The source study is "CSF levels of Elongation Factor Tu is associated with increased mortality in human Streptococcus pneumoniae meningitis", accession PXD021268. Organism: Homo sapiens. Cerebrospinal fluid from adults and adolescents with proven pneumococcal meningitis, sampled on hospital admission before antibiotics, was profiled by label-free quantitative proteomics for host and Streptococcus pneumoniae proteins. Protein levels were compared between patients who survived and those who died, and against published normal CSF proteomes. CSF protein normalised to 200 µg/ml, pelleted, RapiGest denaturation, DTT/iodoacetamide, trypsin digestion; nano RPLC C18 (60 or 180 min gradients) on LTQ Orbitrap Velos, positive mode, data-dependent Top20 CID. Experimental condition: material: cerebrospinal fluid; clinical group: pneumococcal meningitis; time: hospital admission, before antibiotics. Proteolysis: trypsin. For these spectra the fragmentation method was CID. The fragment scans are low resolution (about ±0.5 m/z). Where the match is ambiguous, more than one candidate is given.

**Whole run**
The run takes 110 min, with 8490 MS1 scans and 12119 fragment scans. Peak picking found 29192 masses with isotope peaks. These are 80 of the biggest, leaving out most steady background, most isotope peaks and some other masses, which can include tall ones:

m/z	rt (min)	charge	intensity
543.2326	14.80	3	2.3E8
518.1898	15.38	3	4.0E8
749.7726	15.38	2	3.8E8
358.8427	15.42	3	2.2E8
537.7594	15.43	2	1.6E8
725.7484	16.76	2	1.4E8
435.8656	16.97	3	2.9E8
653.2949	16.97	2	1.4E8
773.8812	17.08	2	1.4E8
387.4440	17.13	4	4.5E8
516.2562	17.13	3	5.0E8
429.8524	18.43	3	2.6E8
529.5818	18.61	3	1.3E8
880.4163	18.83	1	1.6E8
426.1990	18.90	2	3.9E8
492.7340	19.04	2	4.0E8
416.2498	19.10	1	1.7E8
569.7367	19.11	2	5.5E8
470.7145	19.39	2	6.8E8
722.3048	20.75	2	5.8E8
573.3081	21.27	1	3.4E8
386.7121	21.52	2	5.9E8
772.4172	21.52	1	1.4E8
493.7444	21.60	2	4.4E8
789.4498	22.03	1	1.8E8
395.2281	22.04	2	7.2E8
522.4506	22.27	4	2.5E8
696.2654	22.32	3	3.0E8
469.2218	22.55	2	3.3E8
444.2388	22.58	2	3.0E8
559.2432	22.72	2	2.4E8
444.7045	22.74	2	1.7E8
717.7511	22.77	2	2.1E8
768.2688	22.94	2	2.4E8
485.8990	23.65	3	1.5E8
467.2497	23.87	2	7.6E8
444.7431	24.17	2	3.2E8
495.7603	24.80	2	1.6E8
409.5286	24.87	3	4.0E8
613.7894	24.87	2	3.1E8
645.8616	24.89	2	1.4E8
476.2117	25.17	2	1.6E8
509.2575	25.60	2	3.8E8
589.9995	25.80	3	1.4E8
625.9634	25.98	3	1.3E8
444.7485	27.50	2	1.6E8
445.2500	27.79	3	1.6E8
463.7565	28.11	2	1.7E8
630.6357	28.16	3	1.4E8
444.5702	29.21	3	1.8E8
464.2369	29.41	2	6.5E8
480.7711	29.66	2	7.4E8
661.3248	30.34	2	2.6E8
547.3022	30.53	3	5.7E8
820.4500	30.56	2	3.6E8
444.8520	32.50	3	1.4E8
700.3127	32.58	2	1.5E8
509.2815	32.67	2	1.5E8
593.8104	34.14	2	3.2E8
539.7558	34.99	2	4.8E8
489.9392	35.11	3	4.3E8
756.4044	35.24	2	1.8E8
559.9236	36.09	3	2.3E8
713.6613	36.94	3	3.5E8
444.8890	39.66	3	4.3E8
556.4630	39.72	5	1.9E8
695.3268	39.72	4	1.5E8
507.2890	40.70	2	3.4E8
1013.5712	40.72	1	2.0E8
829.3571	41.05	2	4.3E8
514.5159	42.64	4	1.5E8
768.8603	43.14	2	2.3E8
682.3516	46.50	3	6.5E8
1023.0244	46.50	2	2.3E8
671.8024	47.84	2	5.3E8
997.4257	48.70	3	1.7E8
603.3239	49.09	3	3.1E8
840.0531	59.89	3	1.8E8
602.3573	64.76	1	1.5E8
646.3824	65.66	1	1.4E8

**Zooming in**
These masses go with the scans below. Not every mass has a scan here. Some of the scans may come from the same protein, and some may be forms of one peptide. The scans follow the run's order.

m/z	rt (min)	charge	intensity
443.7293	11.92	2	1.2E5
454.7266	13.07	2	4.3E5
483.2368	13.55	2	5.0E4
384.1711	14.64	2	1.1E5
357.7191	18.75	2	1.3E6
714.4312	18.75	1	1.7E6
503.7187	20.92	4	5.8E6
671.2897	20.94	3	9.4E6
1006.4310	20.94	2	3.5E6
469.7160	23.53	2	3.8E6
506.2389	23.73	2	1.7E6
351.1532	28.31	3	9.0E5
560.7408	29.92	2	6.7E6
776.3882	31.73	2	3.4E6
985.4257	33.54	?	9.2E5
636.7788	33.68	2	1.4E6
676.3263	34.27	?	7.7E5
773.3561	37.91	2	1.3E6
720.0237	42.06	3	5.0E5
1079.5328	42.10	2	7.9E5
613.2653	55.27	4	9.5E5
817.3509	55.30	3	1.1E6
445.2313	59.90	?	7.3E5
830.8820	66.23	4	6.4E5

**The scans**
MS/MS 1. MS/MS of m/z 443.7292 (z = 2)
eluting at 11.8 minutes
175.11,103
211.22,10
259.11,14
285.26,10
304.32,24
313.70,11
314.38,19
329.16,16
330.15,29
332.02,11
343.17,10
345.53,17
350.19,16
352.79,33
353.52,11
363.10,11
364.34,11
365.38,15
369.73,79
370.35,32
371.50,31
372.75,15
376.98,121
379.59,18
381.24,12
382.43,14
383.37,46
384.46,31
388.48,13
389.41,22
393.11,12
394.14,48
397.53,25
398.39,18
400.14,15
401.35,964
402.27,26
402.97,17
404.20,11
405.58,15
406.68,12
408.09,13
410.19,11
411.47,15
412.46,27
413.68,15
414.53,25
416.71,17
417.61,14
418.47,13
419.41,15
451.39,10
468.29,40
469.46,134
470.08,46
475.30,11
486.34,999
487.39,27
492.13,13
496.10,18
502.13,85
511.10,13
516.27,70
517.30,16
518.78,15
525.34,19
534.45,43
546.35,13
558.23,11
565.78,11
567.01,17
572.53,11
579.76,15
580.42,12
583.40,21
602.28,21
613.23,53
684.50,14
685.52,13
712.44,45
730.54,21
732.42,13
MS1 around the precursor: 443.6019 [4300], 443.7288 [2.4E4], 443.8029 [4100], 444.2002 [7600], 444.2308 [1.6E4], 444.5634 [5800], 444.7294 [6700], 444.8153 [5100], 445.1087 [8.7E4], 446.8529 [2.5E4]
Possible sequences:
1. RTLDPER: 0.95
Interpreted peaks: 175.11 -> y1; 304.32 -> y2; 383.37 -> y3-H2O; 401.35 -> y3; 402.27 -> y3 isotope; 468.29 -> b4-H2O; 469.46 -> b4-NH3; 486.34 -> b4; 487.39 -> b4 isotope; 516.27 -> y4; 517.30 -> y4 isotope; 583.40 -> b5; 730.54 -> y6

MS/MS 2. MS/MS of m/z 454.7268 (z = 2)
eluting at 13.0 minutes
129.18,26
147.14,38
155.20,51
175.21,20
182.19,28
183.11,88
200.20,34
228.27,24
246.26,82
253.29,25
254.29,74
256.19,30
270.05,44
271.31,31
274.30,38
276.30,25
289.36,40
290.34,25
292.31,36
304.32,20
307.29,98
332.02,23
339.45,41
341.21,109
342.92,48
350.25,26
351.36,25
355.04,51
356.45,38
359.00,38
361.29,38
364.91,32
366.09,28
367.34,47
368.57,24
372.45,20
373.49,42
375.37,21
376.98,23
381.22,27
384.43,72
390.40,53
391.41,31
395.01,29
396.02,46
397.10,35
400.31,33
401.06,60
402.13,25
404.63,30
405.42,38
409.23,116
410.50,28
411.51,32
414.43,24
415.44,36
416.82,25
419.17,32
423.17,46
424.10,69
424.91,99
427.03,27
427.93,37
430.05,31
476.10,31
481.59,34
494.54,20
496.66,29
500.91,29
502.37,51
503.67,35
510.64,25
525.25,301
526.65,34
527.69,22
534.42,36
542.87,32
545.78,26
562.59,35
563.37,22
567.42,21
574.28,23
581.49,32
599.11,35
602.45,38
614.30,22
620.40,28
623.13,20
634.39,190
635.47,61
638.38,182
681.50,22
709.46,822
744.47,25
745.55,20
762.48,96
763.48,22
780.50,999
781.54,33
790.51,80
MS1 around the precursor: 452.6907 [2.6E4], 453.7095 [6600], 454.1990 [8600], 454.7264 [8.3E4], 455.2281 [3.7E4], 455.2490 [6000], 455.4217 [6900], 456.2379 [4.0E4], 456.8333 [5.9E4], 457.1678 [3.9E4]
Possible sequences:
1. KAALSMC[Carbamidomethyl]K: 0.99
Interpreted peaks: 147.14 -> y1; 182.19 -> b2-H2O; 183.11 -> b2-NH3; 200.20 -> b2; 253.29 -> b3-H2O; 254.29 -> b3-NH3; 271.31 -> b3; 307.29 -> y2; 367.34 -> b4-NH3; 384.43 -> b4; 525.25 -> y4; 602.45 -> b6; 620.40 -> y5-H2O; 638.38 -> y5; 709.46 -> y6; 744.47 -> b7-H2O; 762.48 -> b7; 780.50 -> y7; 781.54 -> y7 isotope

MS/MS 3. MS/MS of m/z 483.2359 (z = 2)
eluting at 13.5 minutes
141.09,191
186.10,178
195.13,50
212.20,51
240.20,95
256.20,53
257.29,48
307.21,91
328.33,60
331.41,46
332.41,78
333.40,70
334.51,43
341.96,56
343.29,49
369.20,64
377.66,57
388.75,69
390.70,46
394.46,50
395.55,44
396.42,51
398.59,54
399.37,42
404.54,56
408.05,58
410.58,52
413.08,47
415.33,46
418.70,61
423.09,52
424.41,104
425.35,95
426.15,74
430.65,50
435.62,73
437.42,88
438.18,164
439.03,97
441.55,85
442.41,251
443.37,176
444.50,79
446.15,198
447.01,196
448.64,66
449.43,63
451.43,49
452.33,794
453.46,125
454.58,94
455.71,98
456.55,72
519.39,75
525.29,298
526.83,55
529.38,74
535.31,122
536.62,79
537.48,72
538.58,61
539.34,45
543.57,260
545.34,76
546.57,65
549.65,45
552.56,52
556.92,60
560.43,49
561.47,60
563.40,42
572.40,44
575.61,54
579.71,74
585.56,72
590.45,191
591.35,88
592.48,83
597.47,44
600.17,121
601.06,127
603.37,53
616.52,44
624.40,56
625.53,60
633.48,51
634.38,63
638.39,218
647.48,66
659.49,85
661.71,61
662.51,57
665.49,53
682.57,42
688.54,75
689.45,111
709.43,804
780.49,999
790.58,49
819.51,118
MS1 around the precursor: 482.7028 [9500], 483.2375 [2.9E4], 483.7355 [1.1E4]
Compared with scan 2, this peptide measures about 57.02 Da heavier. Recurring here: that scan's y2, y4, y5, y6 and y7. Moved by the same mass: scan 2's b3 to 328.33, b6 to 659.49, b7 to 819.51.
Possible sequences:
1. [Carbamidomethyl]-KAALSMC[Carbamidomethyl]K: 0.75
2. K[Carbamidomethyl]AALSMC[Carbamidomethyl]K: 0.15
Localization is not certain.
Interpreted peaks for the first candidate: 186.10 -> b1; 240.20 -> b2-NH3; 307.21 -> y2; 328.33 -> b3; 424.41 -> b4-NH3; 438.18 -> y3; 525.29 -> y4; 638.39 -> y5; 659.49 -> b6; 709.43 -> y6; 780.49 -> y7; 819.51 -> b7

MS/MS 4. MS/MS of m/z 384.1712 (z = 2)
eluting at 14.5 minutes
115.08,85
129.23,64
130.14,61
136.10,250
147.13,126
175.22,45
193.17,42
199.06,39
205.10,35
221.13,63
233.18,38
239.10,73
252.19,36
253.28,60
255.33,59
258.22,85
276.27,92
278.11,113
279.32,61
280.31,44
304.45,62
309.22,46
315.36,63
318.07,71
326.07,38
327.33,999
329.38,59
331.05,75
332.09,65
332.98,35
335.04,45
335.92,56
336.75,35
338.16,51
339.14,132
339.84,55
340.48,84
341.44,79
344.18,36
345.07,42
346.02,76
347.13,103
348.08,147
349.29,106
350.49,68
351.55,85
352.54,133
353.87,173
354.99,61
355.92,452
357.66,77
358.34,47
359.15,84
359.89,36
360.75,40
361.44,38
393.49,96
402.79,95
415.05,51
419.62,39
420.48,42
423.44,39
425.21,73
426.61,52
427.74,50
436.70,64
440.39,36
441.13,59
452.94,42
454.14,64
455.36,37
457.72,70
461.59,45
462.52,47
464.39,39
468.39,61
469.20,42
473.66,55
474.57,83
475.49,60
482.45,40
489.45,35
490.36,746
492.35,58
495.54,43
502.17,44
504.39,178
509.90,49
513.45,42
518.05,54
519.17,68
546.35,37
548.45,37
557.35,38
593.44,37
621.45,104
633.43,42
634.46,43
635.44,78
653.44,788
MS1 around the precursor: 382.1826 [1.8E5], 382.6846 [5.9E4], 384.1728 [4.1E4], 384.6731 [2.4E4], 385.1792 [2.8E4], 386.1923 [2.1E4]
Possible sequences:
1. GGYDVEK: 0.98
Interpreted peaks: 115.08 -> b2; 136.10 -> Y immonium; 147.13 -> y1; 258.22 -> y2-H2O; 276.27 -> y2; 278.11 -> b3; 327.33 -> y5(2+); 355.92 -> y6(2+); 490.36 -> y4; 492.35 -> b5; 621.45 -> b6; 653.44 -> y5

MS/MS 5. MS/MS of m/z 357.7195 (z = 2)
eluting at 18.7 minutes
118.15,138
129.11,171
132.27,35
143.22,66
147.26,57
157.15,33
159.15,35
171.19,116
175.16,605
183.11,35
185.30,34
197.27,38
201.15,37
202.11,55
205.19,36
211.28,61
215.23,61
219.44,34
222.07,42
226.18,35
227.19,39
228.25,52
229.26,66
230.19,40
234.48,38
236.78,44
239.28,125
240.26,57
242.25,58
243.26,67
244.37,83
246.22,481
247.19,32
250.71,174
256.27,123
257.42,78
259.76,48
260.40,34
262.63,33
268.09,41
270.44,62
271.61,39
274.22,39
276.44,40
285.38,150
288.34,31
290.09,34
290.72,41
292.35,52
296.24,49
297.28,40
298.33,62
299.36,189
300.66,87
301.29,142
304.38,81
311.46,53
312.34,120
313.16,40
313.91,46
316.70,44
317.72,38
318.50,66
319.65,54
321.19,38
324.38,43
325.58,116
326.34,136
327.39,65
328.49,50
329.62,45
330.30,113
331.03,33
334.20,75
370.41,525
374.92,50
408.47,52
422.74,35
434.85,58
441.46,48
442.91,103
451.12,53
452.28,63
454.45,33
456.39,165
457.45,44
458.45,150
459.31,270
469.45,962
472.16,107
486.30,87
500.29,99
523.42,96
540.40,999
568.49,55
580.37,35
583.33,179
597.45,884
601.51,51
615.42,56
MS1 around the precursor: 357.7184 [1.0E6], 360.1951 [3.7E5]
Possible sequences:
1. KQIVAGV: 0.95
Interpreted peaks: 118.15 -> y1; 175.16 -> y2; 229.26 -> a2; 239.28 -> b2-H2O; 246.22 -> y3; 299.36 -> b6(2+); 370.41 -> b3; 458.45 -> y5; 469.45 -> b4; 523.42 -> b5-NH3; 540.40 -> b5; 580.37 -> b6-NH3; 597.45 -> b6

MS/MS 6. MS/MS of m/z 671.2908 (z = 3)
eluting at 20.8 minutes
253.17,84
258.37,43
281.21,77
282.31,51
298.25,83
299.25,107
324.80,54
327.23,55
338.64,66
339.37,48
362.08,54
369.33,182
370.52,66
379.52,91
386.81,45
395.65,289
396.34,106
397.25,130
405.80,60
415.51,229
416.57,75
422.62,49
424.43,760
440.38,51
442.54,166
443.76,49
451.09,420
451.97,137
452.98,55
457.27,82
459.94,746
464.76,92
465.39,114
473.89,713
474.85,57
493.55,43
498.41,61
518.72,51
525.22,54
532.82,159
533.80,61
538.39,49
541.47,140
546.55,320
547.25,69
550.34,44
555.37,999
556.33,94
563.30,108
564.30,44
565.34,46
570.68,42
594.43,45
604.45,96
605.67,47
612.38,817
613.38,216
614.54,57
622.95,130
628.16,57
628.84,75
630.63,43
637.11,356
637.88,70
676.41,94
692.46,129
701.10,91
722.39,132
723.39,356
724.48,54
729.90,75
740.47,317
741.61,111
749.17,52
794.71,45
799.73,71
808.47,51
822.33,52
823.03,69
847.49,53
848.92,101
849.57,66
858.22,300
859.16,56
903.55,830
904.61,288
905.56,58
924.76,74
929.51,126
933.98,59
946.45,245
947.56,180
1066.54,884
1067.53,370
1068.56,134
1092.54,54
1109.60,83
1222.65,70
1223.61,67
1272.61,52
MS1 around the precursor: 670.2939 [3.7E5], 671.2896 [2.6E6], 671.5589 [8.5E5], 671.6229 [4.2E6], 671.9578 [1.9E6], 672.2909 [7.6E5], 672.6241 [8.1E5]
Possible sequences:
1. C[Carbamidomethyl]HAGHLNGVYYQGGTYSK: 0.99
Interpreted peaks: 298.25 -> b2; 369.33 -> b3; 370.52 -> b3 isotope; 397.25 -> y3; 424.43 -> b8(2+); 464.76 -> b9-H2O(2+); 473.89 -> b9(2+); 498.41 -> y4; 546.55 -> b10-H2O(2+); 555.37 -> y5; 556.33 -> y5 isotope; 563.30 -> b5; 564.30 -> b5 isotope; 612.38 -> y6; 613.38 -> y6 isotope; 622.95 -> b17(3+); 637.11 -> b11(2+); 676.41 -> b6; 701.10 -> b12(2+); 722.39 -> y7-H2O; 723.39 -> y7-NH3; 724.48 -> y7-NH3 isotope; 740.47 -> y7; 741.61 -> y7 isotope; 808.47 -> b15(2+); 847.49 -> b8; 858.22 -> y16(2+); 903.55 -> y8; 904.61 -> y8 isotope; 929.51 -> b9-NH3; 946.45 -> b9; 947.56 -> b9 isotope; 1066.54 -> y9; 1067.53 -> y9 isotope; 1092.54 -> b10-NH3; 1109.60 -> b10; 1222.65 -> y11; 1223.61 -> y11 isotope; 1272.61 -> b11

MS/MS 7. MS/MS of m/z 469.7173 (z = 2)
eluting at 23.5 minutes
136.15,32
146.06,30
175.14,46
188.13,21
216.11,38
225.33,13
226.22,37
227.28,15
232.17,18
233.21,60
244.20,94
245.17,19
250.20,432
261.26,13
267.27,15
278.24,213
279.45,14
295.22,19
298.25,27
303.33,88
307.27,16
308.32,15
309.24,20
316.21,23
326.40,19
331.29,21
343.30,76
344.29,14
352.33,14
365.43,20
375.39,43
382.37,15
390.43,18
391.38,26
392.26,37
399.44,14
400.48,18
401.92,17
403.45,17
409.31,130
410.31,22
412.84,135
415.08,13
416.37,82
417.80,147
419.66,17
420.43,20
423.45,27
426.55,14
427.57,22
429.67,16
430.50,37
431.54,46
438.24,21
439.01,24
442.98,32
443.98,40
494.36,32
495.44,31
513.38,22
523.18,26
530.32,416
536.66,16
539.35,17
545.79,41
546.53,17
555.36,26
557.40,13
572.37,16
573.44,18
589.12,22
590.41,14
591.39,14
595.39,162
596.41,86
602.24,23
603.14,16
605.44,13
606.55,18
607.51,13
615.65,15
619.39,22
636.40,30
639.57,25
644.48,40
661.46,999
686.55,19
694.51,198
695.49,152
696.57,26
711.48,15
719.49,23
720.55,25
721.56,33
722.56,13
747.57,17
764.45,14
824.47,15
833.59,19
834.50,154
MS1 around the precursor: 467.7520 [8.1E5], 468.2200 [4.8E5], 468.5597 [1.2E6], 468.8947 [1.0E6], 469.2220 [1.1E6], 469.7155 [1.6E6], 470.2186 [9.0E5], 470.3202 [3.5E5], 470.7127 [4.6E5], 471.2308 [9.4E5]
Possible sequences:
1. NYMNLQR: 0.99
Interpreted peaks: 136.15 -> Y immonium; 175.14 -> y1; 250.20 -> a2; 278.24 -> b2; 303.33 -> y2; 331.29 -> y5(2+); 392.26 -> b3-NH3; 409.31 -> b3; 410.31 -> b3 isotope; 412.84 -> y6(2+); 416.37 -> y3; 513.38 -> y4-NH3; 530.32 -> y4; 619.39 -> b5-NH3; 636.40 -> b5; 644.48 -> y5-NH3; 661.46 -> y5

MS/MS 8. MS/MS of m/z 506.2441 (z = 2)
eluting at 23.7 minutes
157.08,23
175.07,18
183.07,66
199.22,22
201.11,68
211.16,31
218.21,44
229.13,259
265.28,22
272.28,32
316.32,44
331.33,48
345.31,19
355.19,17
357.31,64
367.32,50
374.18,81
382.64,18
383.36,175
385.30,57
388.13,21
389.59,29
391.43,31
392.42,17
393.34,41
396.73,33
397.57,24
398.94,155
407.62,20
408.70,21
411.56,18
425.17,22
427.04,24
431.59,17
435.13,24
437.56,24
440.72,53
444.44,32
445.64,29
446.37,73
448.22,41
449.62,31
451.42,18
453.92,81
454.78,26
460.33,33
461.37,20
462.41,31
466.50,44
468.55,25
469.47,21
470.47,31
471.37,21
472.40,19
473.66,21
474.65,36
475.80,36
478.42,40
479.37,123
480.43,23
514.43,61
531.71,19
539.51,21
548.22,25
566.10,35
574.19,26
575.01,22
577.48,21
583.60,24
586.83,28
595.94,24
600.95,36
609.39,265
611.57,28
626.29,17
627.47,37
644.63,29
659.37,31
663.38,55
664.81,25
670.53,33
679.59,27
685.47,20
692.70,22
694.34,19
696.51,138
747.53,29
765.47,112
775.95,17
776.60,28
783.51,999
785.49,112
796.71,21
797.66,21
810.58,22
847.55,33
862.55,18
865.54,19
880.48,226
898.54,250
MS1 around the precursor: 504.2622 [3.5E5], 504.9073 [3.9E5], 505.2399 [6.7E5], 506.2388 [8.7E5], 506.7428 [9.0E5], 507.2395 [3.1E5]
Possible sequences:
1. IDSSYDIAK: 0.90
Interpreted peaks: 211.16 -> b2-H2O; 218.21 -> y2; 229.13 -> b2; 316.32 -> b3; 331.33 -> y3; 383.36 -> y7-H2O(2+); 385.30 -> b4-H2O; 446.37 -> y4; 609.39 -> y5; 663.38 -> b6-H2O; 696.51 -> y6; 765.47 -> y7-H2O; 783.51 -> y7; 847.55 -> b8-H2O; 865.54 -> b8; 880.48 -> y8-H2O; 898.54 -> y8

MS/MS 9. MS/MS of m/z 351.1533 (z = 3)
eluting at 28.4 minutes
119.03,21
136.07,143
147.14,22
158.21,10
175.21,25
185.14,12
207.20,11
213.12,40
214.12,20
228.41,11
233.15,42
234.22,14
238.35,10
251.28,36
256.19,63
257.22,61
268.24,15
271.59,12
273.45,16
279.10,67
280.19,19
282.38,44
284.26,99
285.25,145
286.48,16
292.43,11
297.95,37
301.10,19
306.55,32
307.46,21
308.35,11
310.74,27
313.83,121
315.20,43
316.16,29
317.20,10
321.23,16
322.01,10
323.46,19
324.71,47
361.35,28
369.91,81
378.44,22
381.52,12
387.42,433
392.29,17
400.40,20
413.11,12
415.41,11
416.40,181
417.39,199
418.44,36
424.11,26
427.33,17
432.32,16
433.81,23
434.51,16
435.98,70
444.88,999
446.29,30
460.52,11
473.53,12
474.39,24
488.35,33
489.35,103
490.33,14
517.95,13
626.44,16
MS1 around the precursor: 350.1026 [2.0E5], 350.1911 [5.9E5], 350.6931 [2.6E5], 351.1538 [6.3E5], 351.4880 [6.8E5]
Possible sequences:
1. YDFHGAWR: 0.99
Interpreted peaks: 136.07 -> Y immonium; 175.21 -> y1; 279.10 -> b2; 310.74 -> b5(2+); 313.83 -> y5(2+); 361.35 -> y2; 387.42 -> y6(2+); 444.88 -> y7(2+); 489.35 -> y4; 490.33 -> y4 isotope

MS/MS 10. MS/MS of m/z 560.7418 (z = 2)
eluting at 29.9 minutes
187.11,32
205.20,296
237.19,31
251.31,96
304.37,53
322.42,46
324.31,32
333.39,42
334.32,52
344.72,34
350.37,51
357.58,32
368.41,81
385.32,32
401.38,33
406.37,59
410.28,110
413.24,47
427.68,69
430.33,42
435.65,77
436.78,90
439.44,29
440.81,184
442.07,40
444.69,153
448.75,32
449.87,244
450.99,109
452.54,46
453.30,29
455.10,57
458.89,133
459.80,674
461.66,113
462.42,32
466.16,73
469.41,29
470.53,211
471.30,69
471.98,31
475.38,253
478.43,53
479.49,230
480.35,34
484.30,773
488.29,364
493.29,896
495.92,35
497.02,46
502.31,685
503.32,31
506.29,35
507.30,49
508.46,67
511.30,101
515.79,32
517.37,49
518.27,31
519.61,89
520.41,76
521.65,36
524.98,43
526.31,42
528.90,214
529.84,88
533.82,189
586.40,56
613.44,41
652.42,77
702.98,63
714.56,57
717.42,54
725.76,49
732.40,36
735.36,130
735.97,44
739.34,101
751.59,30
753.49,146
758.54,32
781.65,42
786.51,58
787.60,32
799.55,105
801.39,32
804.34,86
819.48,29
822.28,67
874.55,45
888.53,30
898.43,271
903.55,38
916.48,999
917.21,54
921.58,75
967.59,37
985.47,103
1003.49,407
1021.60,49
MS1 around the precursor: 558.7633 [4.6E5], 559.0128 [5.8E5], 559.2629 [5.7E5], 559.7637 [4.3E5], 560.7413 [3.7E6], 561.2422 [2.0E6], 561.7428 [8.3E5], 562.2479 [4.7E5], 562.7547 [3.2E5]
Possible sequences:
1. SPHWGSTYSV: 0.99
Interpreted peaks: 205.20 -> y2; 368.41 -> y3 or b7-H2O(2+); 458.89 -> b8(2+); 459.80 -> y8-H2O(2+); 502.31 -> b9(2+); 613.44 -> y6; 652.42 -> b6; 735.36 -> b7-H2O; 753.49 -> b7; 799.55 -> y7; 898.43 -> b8-H2O; 916.48 -> b8; 985.47 -> b9-H2O; 1003.49 -> b9

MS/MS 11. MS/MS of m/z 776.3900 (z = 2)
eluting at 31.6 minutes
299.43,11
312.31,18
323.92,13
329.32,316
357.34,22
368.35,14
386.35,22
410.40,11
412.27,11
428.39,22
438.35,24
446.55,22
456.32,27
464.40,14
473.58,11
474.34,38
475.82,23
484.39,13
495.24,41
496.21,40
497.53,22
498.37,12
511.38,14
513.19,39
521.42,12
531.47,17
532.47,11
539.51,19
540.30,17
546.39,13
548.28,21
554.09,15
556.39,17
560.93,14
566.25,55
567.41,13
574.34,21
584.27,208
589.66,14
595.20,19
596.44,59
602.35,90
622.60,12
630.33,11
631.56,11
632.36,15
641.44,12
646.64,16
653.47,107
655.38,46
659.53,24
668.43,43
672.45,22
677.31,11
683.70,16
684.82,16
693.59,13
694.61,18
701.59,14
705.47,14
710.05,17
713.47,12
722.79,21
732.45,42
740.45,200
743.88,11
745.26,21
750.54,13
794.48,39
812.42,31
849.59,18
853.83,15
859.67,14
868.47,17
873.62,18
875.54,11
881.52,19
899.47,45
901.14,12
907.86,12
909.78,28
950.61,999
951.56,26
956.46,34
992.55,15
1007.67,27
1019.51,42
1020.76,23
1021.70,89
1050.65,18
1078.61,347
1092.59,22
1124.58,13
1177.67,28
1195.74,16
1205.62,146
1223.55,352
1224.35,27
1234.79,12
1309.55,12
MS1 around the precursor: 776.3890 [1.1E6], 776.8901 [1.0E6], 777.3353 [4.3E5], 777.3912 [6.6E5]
Possible sequences:
1. SETGVGAPISGPGIPGR: 0.99
Interpreted peaks: 329.32 -> y3; 357.34 -> b4-H2O; 456.32 -> b5-H2O; 474.34 -> b5; 475.82 -> y10(2+); 513.19 -> b6-H2O; 574.34 -> a7; 584.27 -> b7-H2O; 596.44 -> y6; 602.35 -> b7; 653.47 -> y7; 668.43 -> y15(2+); 740.45 -> y8; 794.48 -> b9-H2O; 812.42 -> b9; 899.47 -> b10; 950.61 -> y10; 951.56 -> y10 isotope; 956.46 -> b11; 1021.70 -> y11; 1078.61 -> y12; 1092.59 -> b13-H2O; 1177.67 -> y13; 1205.62 -> b14-H2O; 1223.55 -> b14

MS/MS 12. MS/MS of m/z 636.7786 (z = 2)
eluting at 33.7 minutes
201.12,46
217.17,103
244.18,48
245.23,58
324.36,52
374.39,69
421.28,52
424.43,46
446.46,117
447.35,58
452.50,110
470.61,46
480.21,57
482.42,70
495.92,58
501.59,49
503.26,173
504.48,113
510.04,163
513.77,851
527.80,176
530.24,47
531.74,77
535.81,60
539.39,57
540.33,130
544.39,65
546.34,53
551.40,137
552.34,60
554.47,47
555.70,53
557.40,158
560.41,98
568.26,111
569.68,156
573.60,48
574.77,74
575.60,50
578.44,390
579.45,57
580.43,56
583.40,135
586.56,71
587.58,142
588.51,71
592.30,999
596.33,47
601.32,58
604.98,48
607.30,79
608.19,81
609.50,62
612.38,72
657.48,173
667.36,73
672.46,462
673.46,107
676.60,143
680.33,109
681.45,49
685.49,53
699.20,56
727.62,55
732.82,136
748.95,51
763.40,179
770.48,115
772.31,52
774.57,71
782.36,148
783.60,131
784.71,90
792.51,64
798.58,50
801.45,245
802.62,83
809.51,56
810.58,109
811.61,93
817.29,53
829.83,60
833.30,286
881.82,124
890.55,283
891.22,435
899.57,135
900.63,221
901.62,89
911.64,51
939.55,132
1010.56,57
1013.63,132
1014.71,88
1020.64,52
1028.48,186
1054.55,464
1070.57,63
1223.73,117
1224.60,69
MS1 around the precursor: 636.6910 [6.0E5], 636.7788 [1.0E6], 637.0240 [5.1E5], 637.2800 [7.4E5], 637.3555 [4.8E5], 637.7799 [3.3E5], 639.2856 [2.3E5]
Possible sequences:
1. MLEEIM[Oxidation]KYEA: 0.99
Interpreted peaks: 201.12 -> y2-H2O; 217.17 -> a2; 245.23 -> b2; 374.39 -> b3; 446.46 -> b7(2+); 503.26 -> b4; 592.30 -> b9(2+); 657.48 -> y5; 763.40 -> b6; 770.48 -> y6; 891.22 -> b7; 899.57 -> y7; 1010.56 -> y8-H2O; 1028.48 -> y8; 1054.55 -> b8

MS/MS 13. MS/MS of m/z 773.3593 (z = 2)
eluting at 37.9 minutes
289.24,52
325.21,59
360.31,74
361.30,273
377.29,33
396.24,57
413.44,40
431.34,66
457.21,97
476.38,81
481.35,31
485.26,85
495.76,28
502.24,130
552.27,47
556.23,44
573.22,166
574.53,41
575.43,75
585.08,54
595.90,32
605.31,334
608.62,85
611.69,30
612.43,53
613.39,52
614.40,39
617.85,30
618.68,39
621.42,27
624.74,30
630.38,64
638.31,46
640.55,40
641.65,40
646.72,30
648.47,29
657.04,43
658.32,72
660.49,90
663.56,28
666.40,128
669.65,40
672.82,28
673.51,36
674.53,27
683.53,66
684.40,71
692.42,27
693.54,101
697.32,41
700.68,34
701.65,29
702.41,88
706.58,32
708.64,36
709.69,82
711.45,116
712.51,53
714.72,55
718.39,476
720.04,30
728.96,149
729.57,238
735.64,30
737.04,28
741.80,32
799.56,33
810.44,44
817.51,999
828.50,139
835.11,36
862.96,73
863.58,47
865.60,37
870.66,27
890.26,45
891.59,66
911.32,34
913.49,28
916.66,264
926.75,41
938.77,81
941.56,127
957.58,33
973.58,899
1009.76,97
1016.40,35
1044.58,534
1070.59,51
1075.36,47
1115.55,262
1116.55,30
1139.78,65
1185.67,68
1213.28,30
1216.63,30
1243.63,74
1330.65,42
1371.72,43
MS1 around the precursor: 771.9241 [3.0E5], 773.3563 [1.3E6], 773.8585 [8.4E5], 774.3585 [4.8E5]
Possible sequences:
1. AAC[Carbamidomethyl]QAAGVVIEDWR: 0.99
Interpreted peaks: 361.30 -> y2; 431.34 -> b4; 476.38 -> y3; 485.26 -> b5-NH3; 502.24 -> b5; 556.23 -> b6-NH3; 573.22 -> b6; 605.31 -> y4; 630.38 -> b7; 693.54 -> y12-H2O(2+); 702.41 -> y12(2+); 711.45 -> b8-H2O; 718.39 -> y5; 728.96 -> y13-H2O(2+); 799.56 -> y6-H2O; 810.44 -> b9-H2O; 817.51 -> y6; 828.50 -> b9; 916.66 -> y7; 941.56 -> b10; 973.58 -> y8; 1044.58 -> y9; 1070.59 -> b11; 1115.55 -> y10; 1116.55 -> y10 isotope; 1185.67 -> b12; 1243.63 -> y11; 1371.72 -> b13

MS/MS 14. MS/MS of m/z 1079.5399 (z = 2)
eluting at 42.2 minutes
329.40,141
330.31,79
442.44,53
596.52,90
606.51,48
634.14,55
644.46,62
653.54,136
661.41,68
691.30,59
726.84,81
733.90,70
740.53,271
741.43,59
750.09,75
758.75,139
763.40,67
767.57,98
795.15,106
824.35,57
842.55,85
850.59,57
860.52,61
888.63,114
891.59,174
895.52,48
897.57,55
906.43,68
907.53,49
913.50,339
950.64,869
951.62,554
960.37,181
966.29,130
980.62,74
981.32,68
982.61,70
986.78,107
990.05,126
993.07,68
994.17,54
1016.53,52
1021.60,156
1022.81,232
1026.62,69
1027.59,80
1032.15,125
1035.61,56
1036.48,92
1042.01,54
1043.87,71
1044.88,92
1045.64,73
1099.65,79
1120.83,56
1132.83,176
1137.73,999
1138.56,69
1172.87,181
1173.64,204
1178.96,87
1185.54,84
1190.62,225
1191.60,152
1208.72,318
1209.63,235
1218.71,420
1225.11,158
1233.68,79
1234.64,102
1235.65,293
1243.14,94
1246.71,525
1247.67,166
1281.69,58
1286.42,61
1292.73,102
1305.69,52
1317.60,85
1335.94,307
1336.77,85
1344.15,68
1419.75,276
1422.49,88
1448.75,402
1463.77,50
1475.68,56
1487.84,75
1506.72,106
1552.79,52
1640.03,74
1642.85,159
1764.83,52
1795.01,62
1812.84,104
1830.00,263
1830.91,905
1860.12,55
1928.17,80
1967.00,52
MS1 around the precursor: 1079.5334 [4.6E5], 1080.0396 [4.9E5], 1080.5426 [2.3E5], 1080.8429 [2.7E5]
Relative to scan 11, the neutral mass is about 606.30 Da heavier. Shared peaks include scan 11's y3, y6, y7, y8, y10 and y11. Shifted by that mass: that scan's b7 to 1208.72 (b13 here), b14 to 1830.00 (b20 here).
Possible sequences:
1. SFTLASSETGVGAPISGPGIPGR: 0.90
Interpreted peaks: 329.40 -> y3; 442.44 -> y4; 596.52 -> y6; 653.54 -> y7; 740.53 -> y8; 741.43 -> y8 isotope; 767.57 -> y17-H2O(2+); 906.43 -> b9-H2O; 950.64 -> y10; 951.62 -> y10 isotope; 1021.60 -> y11; 1036.48 -> y22(2+); 1137.73 -> b12; 1138.56 -> b12 isotope; 1190.62 -> b13-H2O; 1191.60 -> b13-H2O isotope; 1208.72 -> b13; 1209.63 -> b13 isotope; 1305.69 -> b14; 1335.94 -> y15; 1336.77 -> y15 isotope; 1487.84 -> b16-H2O; 1830.00 -> b20

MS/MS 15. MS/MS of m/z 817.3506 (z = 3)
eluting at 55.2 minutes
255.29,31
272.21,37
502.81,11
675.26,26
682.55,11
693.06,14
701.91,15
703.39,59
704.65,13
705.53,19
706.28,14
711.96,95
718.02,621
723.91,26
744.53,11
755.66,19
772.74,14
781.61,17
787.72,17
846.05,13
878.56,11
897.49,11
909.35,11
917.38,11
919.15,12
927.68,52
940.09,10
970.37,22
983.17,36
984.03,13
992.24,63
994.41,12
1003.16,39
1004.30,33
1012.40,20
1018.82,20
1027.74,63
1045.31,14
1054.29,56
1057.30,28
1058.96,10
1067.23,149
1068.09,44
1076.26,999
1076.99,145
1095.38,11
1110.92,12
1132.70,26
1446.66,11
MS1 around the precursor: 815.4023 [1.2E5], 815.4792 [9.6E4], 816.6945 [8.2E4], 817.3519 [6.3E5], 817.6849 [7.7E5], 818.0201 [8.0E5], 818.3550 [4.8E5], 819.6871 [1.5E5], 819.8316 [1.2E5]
Possible sequences:
1. WLPAEYEDGFSLPYGWTPGVK with a calcium ion in place of two protons (+37.947 Da); the site is not settled: 0.90
Interpreted peaks: 272.21 -> a2; 723.91 -> b12(2+); 927.68 -> y16(2+); 983.17 -> y17-H2O(2+); 992.24 -> y17(2+); 1027.74 -> y18(2+); 1067.23 -> y19-H2O(2+); 1076.26 -> y19(2+); 1132.70 -> y20(2+)

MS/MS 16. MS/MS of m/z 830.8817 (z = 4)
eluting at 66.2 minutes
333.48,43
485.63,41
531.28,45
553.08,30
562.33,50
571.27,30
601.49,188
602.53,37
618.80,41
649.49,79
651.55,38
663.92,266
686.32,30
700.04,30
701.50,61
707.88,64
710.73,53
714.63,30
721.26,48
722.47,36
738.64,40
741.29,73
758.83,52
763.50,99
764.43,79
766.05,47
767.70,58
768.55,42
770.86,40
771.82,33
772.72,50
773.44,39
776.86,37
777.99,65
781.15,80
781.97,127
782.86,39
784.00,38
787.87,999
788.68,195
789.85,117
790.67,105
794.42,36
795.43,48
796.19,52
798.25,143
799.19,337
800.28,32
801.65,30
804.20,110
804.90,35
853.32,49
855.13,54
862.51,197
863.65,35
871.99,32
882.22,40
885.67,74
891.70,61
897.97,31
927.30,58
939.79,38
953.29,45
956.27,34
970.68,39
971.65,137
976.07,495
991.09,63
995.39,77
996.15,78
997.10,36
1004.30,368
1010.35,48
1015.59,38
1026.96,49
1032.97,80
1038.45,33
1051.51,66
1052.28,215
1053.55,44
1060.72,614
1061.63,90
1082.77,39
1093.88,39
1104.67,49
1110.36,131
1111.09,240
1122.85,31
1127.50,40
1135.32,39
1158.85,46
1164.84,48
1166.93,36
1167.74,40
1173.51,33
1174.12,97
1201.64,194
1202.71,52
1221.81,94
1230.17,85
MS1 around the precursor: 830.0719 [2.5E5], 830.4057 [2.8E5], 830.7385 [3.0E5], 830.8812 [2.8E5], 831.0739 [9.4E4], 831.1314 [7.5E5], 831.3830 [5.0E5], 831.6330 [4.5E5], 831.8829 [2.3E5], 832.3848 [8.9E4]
Possible sequences:
1. QDSLSSQNQLGVLPLSWDIPELVNMGQWK, carrying a calcium ion in place of two protons (+37.947 Da) at an undetermined site: 0.40
Interpreted peaks: 531.28 -> b5; 601.49 -> y10(2+) or b6-NH3; 649.49 -> y5; 763.50 -> y6; 781.97 -> b15-H2O(2+); 862.51 -> y7; 863.65 -> y7 isotope; 976.07 -> y16(2+); 1004.30 -> b18(2+); 1060.72 -> b19(2+); 1104.67 -> y9; 1201.64 -> y10; 1202.71 -> y10 isotope; 1230.17 -> b22(2+)

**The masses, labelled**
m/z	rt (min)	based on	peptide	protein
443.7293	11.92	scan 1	RTLDPER	C3
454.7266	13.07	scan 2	KAALSMC[Carbamidomethyl]K	PTGDS
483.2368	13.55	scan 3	[Carbamidomethyl]-KAALSMC[Carbamidomethyl]K (site uncertain)	PTGDS
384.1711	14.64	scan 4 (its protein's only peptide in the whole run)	GGYDVEK	H1-5 (rests on one peptide)
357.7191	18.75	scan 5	KQIVAGV	CST3
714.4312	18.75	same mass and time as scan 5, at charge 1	KQIVAGV	CST3
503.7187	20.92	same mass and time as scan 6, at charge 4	C[Carbamidomethyl]HAGHLNGVYYQGGTYSK	FGG
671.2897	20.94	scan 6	C[Carbamidomethyl]HAGHLNGVYYQGGTYSK	FGG
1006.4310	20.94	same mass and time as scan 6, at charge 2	C[Carbamidomethyl]HAGHLNGVYYQGGTYSK	FGG
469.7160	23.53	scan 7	NYMNLQR	C3
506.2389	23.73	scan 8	IDSSYDIAK	CHI3L1
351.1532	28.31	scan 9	YDFHGAWR	CHI3L1
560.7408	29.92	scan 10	SPHWGSTYSV	PTGDS
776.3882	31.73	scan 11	SETGVGAPISGPGIPGR	CHI3L1
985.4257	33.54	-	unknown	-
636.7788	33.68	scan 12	MLEEIM[Oxidation]KYEA	FGG
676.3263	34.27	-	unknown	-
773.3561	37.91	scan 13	AAC[Carbamidomethyl]QAAGVVIEDWR	FCGBP
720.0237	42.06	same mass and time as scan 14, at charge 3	SFTLASSETGVGAPISGPGIPGR	CHI3L1
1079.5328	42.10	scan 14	SFTLASSETGVGAPISGPGIPGR	CHI3L1
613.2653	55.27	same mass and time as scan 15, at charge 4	WLPAEYEDGFSLPYGWTPGVK plus a calcium ion in place of two protons (+37.947 Da), site not determined	MPO
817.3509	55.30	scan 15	WLPAEYEDGFSLPYGWTPGVK and a calcium ion in place of two protons (+37.947 Da), position not fixed by the fragments	MPO
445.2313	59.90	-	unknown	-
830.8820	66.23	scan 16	QDSLSSQNQLGVLPLSWDIPELVNMGQWK, carrying a calcium ion in place of two protons (+37.947 Da) at an undetermined site (only a guess)	C3, if the peptide is right

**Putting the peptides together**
- Scans 1 and 7: 2 peptides of Complement C3 (C3, P01024). These scans cover residues 945-951 and 1179-1185 of its 1663 residues. Scan 16 may belong here too.
- Scans 2, 3 and 10: 2 peptides of Prostaglandin-H2 D-isomerase (PTGDS, P41222). These scans cover residues 59-66 and 109-118 of its 190 residues.
- Scans 6 and 12: 2 peptides of Fibrinogen gamma chain (FGG, P02679). These scans cover residues 115-124 and 365-382 of its 453 residues.
- Scans 8, 9, 11 and 14: 4 peptides of Chitinase-3-like protein 1 (CHI3L1, P36222). These scans cover residues 185-193, 206-213 and 264-286 of its 383 residues.